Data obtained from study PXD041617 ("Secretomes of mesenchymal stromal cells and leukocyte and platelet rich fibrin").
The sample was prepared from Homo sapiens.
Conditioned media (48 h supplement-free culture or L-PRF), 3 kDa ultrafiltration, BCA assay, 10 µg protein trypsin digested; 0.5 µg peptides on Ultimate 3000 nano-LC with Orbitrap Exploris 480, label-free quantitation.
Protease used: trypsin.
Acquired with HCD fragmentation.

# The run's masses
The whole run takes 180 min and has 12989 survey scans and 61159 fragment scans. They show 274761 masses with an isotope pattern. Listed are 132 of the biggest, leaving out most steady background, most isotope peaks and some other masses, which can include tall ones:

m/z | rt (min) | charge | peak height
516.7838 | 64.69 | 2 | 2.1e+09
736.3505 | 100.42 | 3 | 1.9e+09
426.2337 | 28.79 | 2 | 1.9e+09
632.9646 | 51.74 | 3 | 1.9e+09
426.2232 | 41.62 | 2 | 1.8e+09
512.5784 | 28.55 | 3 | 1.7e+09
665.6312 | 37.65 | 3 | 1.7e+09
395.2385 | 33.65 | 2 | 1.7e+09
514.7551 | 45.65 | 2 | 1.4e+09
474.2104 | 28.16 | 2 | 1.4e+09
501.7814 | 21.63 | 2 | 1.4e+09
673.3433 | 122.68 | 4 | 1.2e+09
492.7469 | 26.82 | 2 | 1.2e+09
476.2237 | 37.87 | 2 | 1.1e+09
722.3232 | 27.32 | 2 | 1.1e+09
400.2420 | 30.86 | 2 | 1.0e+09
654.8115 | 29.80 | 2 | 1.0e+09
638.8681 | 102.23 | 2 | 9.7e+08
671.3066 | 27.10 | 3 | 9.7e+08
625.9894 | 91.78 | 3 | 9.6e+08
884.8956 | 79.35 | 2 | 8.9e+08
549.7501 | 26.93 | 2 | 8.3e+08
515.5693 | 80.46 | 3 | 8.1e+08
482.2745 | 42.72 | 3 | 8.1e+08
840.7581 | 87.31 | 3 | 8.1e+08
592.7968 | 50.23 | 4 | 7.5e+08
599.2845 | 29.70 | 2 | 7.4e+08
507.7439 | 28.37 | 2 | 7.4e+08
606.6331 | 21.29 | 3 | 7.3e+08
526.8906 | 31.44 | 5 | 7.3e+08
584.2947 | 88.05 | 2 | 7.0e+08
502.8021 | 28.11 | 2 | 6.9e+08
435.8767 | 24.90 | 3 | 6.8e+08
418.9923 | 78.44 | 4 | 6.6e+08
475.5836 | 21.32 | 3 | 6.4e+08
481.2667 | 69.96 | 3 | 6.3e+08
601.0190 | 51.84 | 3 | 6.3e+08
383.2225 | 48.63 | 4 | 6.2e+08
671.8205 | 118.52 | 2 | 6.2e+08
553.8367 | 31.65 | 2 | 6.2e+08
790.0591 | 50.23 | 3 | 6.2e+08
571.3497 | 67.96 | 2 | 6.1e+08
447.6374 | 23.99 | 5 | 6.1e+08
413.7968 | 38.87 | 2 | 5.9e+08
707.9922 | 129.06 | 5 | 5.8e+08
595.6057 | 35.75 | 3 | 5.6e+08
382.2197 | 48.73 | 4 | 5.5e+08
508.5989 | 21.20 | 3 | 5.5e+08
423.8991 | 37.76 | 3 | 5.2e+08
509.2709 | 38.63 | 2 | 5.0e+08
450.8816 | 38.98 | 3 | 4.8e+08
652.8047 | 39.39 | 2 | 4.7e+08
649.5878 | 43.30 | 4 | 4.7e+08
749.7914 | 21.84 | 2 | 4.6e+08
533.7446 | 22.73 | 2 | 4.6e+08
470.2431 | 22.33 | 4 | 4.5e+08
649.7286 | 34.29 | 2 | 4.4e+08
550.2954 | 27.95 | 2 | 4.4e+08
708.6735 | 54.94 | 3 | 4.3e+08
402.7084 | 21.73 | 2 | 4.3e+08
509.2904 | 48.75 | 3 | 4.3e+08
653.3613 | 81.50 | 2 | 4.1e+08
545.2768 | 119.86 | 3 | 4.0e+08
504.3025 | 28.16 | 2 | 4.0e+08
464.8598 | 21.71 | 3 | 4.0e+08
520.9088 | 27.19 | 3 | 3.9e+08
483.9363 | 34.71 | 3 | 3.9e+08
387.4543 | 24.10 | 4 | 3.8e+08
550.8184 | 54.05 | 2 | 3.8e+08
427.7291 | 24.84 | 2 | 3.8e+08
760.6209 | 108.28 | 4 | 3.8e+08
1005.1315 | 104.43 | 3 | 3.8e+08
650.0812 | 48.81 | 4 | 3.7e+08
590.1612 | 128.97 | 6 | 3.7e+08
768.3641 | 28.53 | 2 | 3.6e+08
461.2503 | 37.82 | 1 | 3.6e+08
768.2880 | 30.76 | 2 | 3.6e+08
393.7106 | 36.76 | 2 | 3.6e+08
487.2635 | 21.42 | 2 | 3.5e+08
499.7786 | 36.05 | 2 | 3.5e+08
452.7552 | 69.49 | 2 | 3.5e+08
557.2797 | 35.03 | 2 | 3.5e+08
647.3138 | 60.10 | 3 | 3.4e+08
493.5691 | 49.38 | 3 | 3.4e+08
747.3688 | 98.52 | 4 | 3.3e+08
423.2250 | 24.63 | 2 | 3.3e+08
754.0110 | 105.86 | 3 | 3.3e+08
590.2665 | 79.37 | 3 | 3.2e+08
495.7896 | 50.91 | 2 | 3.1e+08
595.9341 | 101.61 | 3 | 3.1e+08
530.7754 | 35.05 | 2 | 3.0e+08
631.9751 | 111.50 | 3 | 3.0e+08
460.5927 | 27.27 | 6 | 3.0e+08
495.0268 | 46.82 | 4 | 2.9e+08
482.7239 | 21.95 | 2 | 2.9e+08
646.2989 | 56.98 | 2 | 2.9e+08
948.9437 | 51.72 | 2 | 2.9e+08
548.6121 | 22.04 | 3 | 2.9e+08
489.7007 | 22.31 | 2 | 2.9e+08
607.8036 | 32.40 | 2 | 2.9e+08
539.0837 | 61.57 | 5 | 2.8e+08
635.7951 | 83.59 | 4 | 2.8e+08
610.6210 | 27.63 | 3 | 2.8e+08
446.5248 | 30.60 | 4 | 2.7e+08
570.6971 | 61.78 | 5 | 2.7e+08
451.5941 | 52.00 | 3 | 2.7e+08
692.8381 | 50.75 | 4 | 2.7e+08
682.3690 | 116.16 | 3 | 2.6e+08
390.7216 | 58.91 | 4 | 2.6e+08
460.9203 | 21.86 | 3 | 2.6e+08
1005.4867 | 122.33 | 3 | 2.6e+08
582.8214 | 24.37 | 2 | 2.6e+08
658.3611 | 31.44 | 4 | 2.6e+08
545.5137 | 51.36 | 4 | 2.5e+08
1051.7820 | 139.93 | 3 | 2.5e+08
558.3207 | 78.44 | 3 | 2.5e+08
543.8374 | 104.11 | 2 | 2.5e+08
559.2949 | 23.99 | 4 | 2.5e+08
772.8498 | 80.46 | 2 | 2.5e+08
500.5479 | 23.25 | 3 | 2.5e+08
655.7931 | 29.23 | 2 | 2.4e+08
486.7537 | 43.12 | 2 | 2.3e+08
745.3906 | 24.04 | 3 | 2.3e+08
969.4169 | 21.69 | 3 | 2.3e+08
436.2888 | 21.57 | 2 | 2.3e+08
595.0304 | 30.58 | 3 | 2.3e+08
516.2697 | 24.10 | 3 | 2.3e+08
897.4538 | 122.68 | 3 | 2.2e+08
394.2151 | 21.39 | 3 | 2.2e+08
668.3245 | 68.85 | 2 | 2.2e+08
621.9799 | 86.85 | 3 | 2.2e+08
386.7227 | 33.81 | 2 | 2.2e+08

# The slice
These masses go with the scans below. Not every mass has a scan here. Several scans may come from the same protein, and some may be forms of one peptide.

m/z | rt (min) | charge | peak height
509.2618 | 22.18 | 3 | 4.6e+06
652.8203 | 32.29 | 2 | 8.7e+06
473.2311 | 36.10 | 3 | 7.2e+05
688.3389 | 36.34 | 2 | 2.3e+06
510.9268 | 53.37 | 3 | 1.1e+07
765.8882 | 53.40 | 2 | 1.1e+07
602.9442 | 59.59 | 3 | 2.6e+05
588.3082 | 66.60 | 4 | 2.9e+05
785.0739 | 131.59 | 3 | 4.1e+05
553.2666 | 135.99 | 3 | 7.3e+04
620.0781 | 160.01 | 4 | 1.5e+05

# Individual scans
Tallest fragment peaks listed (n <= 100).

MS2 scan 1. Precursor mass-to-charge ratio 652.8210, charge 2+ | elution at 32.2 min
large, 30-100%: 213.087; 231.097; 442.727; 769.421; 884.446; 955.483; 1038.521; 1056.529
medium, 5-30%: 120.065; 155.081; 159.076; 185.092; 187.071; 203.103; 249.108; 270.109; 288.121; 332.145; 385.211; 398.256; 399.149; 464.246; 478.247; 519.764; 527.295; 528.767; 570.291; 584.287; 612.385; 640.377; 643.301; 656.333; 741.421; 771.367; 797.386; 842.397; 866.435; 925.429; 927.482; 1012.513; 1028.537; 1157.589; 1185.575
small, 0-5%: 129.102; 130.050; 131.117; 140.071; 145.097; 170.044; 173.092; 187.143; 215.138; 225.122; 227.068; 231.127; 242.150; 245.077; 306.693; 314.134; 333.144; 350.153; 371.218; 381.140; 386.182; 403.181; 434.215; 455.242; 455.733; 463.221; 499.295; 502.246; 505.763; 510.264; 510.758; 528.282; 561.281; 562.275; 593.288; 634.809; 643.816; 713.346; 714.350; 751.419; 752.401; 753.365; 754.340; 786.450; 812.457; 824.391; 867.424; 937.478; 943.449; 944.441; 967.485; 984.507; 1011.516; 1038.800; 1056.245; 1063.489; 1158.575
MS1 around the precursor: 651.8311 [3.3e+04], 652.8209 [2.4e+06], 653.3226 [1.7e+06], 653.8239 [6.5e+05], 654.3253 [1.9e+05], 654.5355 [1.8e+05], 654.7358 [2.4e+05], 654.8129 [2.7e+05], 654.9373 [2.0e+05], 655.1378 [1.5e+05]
Peak identities: {"y1": 120.065, "y2": 249.108, "y3": 350.153, "y9": 1063.489, "b2": 242.150, "b4": 527.295, "b5": 640.377, "b6": 769.421, "b6++": 385.211, "b7": 884.446, "b7++": 442.727, "b8": 955.483, "b8++": 478.247, "b9": 1056.529, "b9++": 528.767, "b10": 1185.575, "b10++": 593.288, "y2-H2O": 231.097, "y3-H2O": 332.145, "y4-H2O": 403.181, "b2-NH3": 225.122, "b4-NH3": 510.264, "b7-H2O": 866.435, "b7-NH3": 867.424, "b7-NH3++": 434.215, "b8-H2O": 937.478, "b9-H2O": 1038.521, "b9-H2O++": 519.764, "b10-H2O++": 584.287, "a4": 499.295, "a5": 612.385, "a6": 741.421, "a8": 927.482, "a9": 1028.537, "precursor-H2O++": 643.816, "internal AT-CO": 145.097, "internal AT-H2O": 155.081, "internal DA-CO": 159.076, "internal AT": 173.092, "internal DA": 187.071, "internal ED-H2O": 227.068, "internal ED": 245.077, "internal DAT-H2O": 270.109, "internal DAT": 288.121}
Proposed peptides:
#1 LQRELEDATET 99%

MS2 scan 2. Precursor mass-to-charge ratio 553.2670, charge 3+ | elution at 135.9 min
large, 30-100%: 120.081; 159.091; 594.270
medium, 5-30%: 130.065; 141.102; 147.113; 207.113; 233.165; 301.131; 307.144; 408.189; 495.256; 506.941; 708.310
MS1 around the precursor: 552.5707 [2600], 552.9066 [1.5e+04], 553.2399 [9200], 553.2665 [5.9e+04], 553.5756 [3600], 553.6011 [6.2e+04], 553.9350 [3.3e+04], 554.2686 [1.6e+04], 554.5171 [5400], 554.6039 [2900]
Peak identities: {"y1": 147.113, "y2": 307.144, "y3": 408.189, "y4": 594.270, "y5": 708.310, "b4": 495.256, "a2": 233.165, "internal WN": 301.131, "immonium F": 120.081, "immonium W": 159.091}
Proposed peptides:
#1 LFSFTPAWNWTC(+57.02)K 99%

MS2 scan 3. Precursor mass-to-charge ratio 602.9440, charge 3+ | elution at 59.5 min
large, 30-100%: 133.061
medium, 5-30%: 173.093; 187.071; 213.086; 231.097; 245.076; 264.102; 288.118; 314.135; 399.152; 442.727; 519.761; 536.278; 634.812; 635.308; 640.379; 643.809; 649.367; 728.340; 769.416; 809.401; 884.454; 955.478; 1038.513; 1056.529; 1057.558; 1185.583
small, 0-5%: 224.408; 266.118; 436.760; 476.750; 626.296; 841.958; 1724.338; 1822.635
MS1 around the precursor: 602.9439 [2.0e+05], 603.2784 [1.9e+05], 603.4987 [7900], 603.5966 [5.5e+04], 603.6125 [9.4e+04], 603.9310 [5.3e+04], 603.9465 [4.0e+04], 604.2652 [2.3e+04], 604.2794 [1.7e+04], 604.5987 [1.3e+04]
Compared with scan 1, the neutral mass is about 502.18 Da heavier. The peaks in common include that scan's b5, b6, b7, b7++, b8, b9 and b10.
Peak identities: {"y1": 133.061, "y2": 264.102, "b5": 640.379, "b6": 769.416, "b7": 884.454, "b7++": 442.727, "b8": 955.478, "b9": 1056.529, "b10": 1185.583, "b11++": 643.809, "b9-H2O": 1038.513, "b9-H2O++": 519.761, "b11-H2O++": 634.812, "b11-NH3++": 635.308, "b13-NH3++": 728.340, "internal AT": 173.093, "internal DA": 187.071, "internal TE-H2O": 213.086, "internal TE": 231.097, "internal ED": 245.076, "internal DAT": 288.118}
Proposed peptides:
#1 LQRELEDATETADAMN 99%

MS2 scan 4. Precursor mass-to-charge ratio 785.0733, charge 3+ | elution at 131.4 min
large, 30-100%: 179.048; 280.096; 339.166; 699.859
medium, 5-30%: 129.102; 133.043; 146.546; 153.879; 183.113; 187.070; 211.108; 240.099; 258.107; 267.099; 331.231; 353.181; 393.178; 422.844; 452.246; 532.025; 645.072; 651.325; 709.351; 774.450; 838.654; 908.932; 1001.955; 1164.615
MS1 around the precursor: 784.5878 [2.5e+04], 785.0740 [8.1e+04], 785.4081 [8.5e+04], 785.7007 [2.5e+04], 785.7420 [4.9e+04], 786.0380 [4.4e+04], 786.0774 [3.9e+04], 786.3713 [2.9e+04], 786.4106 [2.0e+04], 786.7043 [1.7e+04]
Peak identities: nothing assigned
Proposed peptides: unidentified

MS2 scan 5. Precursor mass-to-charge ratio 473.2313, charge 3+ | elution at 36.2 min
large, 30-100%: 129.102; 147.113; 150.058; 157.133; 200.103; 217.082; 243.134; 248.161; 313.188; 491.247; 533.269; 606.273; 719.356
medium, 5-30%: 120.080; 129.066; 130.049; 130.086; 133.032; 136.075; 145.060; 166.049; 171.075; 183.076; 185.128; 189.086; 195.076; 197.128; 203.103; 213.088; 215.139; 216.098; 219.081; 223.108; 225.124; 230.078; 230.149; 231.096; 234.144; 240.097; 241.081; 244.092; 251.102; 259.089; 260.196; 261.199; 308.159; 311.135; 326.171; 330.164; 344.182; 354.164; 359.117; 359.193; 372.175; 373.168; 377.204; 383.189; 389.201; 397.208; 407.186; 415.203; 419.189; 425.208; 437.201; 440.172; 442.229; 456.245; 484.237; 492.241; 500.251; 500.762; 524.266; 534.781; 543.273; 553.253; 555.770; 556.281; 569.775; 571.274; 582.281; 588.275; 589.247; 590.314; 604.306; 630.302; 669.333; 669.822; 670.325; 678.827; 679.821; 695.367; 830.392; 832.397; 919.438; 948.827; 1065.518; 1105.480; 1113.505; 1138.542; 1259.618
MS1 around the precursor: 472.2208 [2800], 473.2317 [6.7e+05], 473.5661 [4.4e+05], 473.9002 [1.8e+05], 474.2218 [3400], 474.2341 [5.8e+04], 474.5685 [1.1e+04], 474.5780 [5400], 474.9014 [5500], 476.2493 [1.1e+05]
Peak identities: {"y1": 147.113, "y2": 248.161, "y3": 377.204, "y4": 491.247, "y5": 606.273, "y6": 719.356, "y9++": 553.253, "b2": 200.103, "b3": 313.188, "b4": 442.229, "b5": 571.274, "y1-H2O": 129.102, "y1-NH3": 130.086, "y2-H2O": 230.149, "y3-H2O": 359.193, "y5-NH3": 589.247, "y7-NH3": 830.392, "y7-H2O++": 415.203, "b2-NH3": 183.076, "b4-NH3": 425.208, "internal LEE-H2O": 354.164, "internal DNE": 359.117, "internal LEE": 372.175}
Proposed peptides:
#1 AQLEEQLDNETK 99%

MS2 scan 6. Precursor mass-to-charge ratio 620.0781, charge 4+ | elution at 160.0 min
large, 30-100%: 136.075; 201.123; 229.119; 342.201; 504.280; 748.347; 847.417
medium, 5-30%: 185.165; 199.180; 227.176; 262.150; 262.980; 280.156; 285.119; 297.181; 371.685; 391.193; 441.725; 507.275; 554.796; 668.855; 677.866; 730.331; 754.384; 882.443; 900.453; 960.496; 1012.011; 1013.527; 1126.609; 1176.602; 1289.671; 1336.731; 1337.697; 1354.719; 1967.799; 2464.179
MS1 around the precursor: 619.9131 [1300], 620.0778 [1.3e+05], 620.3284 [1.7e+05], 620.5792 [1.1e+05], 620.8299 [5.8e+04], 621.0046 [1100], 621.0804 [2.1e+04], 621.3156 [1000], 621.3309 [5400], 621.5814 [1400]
Peak identities: {"y2": 262.150, "y3": 391.193, "y4": 504.280, "y6": 748.347, "y7": 847.417, "y8": 960.496, "y17++": 1012.011, "b2": 229.119, "b3": 342.201, "b12": 1354.719, "b12++": 677.866, "y6-H2O": 730.331, "b12-H2O": 1336.731, "b12-NH3": 1337.697, "b12-H2O++": 668.855, "a2": 201.123, "internal LL-CO": 199.180, "internal LL": 227.176, "immonium Y": 136.075}
Proposed peptides:
#1 DLLLQALRESQSYLVEDLERS 99%

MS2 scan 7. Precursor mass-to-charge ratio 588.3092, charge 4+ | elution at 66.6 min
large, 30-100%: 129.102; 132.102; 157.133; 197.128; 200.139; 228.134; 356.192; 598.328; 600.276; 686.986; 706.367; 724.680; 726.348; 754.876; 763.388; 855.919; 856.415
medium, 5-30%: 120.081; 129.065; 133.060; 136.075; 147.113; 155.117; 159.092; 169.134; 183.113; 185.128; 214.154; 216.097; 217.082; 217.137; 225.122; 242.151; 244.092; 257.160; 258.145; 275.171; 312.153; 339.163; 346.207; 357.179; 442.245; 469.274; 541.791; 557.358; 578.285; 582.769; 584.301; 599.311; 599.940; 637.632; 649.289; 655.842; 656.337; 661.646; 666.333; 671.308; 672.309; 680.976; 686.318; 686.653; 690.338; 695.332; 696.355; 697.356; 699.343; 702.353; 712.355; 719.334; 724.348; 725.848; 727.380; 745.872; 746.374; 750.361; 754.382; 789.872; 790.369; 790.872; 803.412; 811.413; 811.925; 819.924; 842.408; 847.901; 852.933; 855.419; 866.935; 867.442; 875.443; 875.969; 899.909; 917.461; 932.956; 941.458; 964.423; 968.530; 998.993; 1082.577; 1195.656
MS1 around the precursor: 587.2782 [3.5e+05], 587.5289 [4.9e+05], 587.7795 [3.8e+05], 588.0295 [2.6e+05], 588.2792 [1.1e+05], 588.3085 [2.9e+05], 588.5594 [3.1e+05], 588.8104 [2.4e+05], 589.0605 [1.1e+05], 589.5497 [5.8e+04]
Peak identities: {"y1": 147.113, "y2": 275.171, "y3": 346.207, "y8": 968.530, "y9": 1082.577, "y9++": 541.791, "y10": 1195.656, "y10++": 598.328, "y11++": 655.842, "y12++": 706.367, "y13++": 763.388, "y14++": 819.924, "y16++": 941.458, "b2": 228.134, "b3": 356.192, "b4": 469.274, "b5": 584.301, "b6": 712.355, "y1-H2O": 129.102, "y2-H2O": 257.160, "y2-NH3": 258.145, "y12-H2O++": 697.356, "y13-H2O++": 754.382, "y13-NH3++": 754.876, "y14-NH3++": 811.413, "y15-NH3++": 875.443, "y16-NH3++": 932.956, "b3-NH3": 339.163, "b6-NH3": 695.332, "a2": 200.139, "internal QID": 357.179}
Proposed peptides:
#1 NLQIDQINTDLNLERSHAQK 99%

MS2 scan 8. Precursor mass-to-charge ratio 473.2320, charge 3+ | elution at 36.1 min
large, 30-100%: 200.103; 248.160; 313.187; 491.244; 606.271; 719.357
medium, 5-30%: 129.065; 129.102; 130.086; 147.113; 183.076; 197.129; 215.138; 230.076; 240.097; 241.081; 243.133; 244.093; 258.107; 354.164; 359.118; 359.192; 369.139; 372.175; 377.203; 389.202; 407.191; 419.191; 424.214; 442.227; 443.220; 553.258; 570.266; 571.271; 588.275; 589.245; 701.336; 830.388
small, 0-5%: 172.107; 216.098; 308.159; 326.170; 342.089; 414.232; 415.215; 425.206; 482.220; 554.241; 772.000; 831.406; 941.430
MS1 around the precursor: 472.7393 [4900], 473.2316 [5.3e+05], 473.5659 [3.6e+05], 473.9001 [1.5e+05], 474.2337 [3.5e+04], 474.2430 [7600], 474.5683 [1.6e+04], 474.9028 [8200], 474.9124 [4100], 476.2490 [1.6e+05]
The same precursor as scan 5 and at about the same time. The peaks in common include that scan's b5, y1, y2, y3, y4, y5, y6 and y9++.
Peak identities: {"y1": 147.113, "y2": 248.160, "y3": 377.203, "y4": 491.244, "y5": 606.271, "y6": 719.357, "y7++": 424.214, "y9++": 553.258, "b2": 200.103, "b3": 313.187, "b4": 442.227, "b5": 571.271, "y1-H2O": 129.102, "y1-NH3": 130.086, "y3-H2O": 359.192, "y5-NH3": 589.245, "y7-NH3": 830.388, "b2-NH3": 183.076, "b4-NH3": 425.206, "b5-NH3": 554.241, "a2": 172.107, "a4": 414.232, "internal LE-CO": 215.138, "internal NE-CO": 216.098, "internal DN": 230.076, "internal EQ-H2O": 240.097, "internal LE": 243.133, "internal NE": 244.093, "internal EQ": 258.107, "internal LEE-H2O": 354.164, "internal DNE": 359.118, "internal LEE": 372.175}
Proposed peptides:
#1 AQLEEQLDNETK 99%

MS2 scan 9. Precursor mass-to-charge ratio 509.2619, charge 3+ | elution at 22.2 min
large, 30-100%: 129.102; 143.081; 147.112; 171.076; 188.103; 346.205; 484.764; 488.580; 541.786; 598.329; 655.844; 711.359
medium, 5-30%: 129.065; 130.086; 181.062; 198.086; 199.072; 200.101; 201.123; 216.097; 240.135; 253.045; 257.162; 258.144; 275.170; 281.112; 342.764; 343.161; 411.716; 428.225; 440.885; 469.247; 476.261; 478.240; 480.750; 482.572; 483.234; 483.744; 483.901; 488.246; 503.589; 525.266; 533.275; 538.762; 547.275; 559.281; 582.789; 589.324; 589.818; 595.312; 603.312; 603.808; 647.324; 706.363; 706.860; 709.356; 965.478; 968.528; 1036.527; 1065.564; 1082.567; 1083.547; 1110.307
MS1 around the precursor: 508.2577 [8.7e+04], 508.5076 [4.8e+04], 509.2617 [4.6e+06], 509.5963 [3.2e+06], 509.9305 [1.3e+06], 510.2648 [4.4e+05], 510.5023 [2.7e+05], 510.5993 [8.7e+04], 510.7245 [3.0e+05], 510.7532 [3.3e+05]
Compared with scan 7, this peptide measures about 824.44 Da lighter. Recurring here: that scan's y2, y3, y8, y9, y9++, y10++, y11++ and y12++.
Peak identities: {"y1": 147.112, "y2": 275.170, "y3": 346.205, "y7++": 428.225, "y8": 968.528, "y8++": 484.764, "y9": 1082.567, "y9++": 541.786, "y10++": 598.329, "y11++": 655.844, "y12++": 706.363, "b2": 216.097, "y1-H2O": 129.102, "y1-NH3": 130.086, "y2-H2O": 257.162, "y2-NH3": 258.144, "y9-NH3++": 533.275, "y10-H2O++": 589.324, "y10-NH3++": 589.818, "y11-NH3++": 647.324, "b2-H2O": 198.086, "b2-NH3": 199.072, "a2": 188.103, "precursor-NH3+++": 503.589, "internal AQ": 200.101, "internal DLN": 343.161, "y12++ M+1": 706.860}
Proposed peptides:
#1 NTDLNLERSHAQK 99%

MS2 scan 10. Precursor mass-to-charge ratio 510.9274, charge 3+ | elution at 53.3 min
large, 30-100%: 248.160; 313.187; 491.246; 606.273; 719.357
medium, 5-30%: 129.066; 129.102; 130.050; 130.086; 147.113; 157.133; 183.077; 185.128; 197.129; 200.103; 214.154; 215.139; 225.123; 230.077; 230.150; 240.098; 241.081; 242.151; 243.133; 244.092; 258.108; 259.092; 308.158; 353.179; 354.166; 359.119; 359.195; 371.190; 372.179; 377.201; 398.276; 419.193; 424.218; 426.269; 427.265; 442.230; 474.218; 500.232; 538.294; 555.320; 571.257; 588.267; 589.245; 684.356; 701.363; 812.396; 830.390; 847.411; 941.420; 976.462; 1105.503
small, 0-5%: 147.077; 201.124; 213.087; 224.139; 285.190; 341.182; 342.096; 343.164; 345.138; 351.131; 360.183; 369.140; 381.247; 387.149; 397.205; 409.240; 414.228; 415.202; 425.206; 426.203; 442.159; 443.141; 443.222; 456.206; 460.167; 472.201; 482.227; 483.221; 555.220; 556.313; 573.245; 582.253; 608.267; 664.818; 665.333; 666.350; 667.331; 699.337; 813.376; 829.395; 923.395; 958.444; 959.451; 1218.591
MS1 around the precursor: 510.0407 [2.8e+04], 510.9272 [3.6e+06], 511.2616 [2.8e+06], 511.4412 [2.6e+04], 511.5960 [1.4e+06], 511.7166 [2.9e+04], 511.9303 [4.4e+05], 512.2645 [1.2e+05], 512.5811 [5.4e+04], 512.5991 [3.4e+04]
Against scan 8, this peptide measures about 113.09 Da heavier. Shared peaks include that scan's y1, y2, y3, y4, y5 and y6. Shifted by that mass: that scan's b2 to 313.187 (b3 here), b3 to 426.269 (b4 here), b4 to 555.320 (b5 here), b5 to 684.356 (b6 here).
Peak identities: {"y1": 147.113, "y2": 248.160, "y3": 377.201, "y4": 491.246, "y5": 606.273, "y6": 719.357, "y6++": 360.183, "y7": 847.411, "y8": 976.462, "y9": 1105.503, "y10": 1218.591, "b2": 185.128, "b3": 313.187, "b4": 426.269, "b5": 555.320, "b6": 684.356, "y1-H2O": 129.102, "y1-NH3": 130.086, "y2-H2O": 230.150, "y3-H2O": 359.195, "y4-NH3": 474.218, "y5-H2O": 588.267, "y5-NH3": 589.245, "y7-H2O": 829.395, "y7-NH3": 830.390, "y7-H2O++": 415.202, "y8-H2O": 958.444, "y11-H2O++": 664.818, "b4-NH3": 409.240, "b5-NH3": 538.294, "b6-H2O": 666.350, "b6-NH3": 667.331, "a2": 157.133, "a3": 285.190, "a4": 398.276, "internal AQ": 200.103, "internal QL-CO": 214.154, "internal LE-CO": 215.139, "internal LE-H2O": 225.123, "internal DN": 230.077, "internal EQ-H2O": 240.098, "internal EE-H2O": 241.081, "internal QL": 242.151, "internal LE": 243.133, "internal NE": 244.092, "internal EQ": 258.108, "internal EE": 259.092, "internal LDN": 343.164, "internal NET": 345.138, "internal QLE-H2O": 353.179, "internal LEE-H2O": 354.166, "internal DNE": 359.119, "internal EEQ-H2O": 369.140, "internal QLE": 371.190, "internal LEE": 372.179, "internal EEQ": 387.149, "internal AQLE": 442.230, "internal DNET": 460.167, "internal LDNE": 472.201, "internal QLEE": 500.232, "y8-H2O M+1": 959.451}
Proposed peptides:
#1 IAQLEEQLDNETK 99%

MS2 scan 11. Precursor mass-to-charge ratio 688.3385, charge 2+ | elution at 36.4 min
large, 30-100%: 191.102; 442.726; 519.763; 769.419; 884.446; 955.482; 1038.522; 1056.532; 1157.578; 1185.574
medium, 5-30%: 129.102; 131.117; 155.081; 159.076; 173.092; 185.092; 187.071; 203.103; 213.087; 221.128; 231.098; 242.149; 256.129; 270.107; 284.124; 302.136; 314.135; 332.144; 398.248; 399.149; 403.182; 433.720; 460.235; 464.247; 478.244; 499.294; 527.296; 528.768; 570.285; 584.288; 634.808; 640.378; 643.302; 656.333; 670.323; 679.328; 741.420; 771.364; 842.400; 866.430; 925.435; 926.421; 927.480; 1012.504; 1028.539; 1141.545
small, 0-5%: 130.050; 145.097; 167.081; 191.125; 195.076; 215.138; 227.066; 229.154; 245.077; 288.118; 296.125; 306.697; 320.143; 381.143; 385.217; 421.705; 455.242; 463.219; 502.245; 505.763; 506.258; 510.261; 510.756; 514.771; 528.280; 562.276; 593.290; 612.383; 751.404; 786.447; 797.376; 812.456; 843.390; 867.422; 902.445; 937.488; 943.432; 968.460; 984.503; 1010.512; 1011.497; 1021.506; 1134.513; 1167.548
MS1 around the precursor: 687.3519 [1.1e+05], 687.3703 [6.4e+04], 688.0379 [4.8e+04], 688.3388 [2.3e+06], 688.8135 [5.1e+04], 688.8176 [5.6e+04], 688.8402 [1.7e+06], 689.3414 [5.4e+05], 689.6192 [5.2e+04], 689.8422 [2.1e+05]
Against scan 1, the neutral mass is about 71.03 Da heavier. Shared peaks include scan 1's b7, b7++, b8, b8++, b9, b9++, b10 and b10++. Moved by the same mass: that scan's y1 to 191.102 (y2 here), y2 to 320.143 (y3 here), y9 to 1134.513 (y10 here).
Peak identities: {"y2": 191.102, "y3": 320.143, "y10": 1134.513, "b2": 242.149, "b3": 398.248, "b4": 527.296, "b5": 640.378, "b6": 769.419, "b6++": 385.217, "b7": 884.446, "b7++": 442.726, "b8": 955.482, "b8++": 478.244, "b9": 1056.532, "b9++": 528.768, "b10": 1185.574, "b10++": 593.290, "y2-H2O": 173.092, "y3-H2O": 302.136, "y4-H2O": 403.182, "b4-NH3": 510.261, "b6-H2O": 751.404, "b7-H2O": 866.430, "b7-NH3": 867.422, "b7-H2O++": 433.720, "b9-H2O": 1038.522, "b9-H2O++": 519.763, "b10-H2O++": 584.288, "b11-H2O++": 634.808, "a4": 499.294, "a5": 612.383, "a6": 741.420, "a9": 1028.539, "a10": 1157.578, "precursor-H2O++": 679.328, "internal DA-CO": 159.076, "internal DA": 187.071, "internal TE-CO": 203.103, "internal TE-H2O": 213.087, "internal ED-H2O": 227.066, "internal TE": 231.098, "internal ED": 245.077, "internal DAT-H2O": 270.107, "internal DAT": 288.118, "internal TET-H2O": 314.135, "internal TET": 332.144, "internal RELE": 528.280}
Proposed peptides:
#1 LQRELEDATETA 99%

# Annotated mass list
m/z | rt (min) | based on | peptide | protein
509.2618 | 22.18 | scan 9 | NTDLNLERSHAQK | MYH9
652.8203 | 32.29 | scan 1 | LQRELEDATET | MYH9
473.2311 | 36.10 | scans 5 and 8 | AQLEEQLDNETK | MYH9
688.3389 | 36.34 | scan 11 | LQRELEDATETA | MYH9
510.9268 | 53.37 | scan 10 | IAQLEEQLDNETK | MYH9
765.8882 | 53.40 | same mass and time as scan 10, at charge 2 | IAQLEEQLDNETK | MYH9
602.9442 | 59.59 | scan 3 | LQRELEDATETADAMN | MYH9
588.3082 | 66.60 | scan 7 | NLQIDQINTDLNLERSHAQK | MYH9
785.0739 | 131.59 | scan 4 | unknown | -
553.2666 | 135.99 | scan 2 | LFSFTPAWNWTC(+57.02)K | PYCARD
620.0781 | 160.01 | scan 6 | DLLLQALRESQSYLVEDLERS | PYCARD

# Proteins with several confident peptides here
- Scans 1, 3, 5, 7, 8, 9, 10 and 11: 7 peptides of Myosin-9 (MYH9, P35579). These scans cover residues 1756-1775, 1816-1828 and 1896-1911 of its 1960 residues.
- Scans 2 and 6: 2 peptides of Apoptosis-associated speck-like protein containing a CARD (PYCARD, Q9ULZ3). These scans cover residues 162-195 of its 195 residues.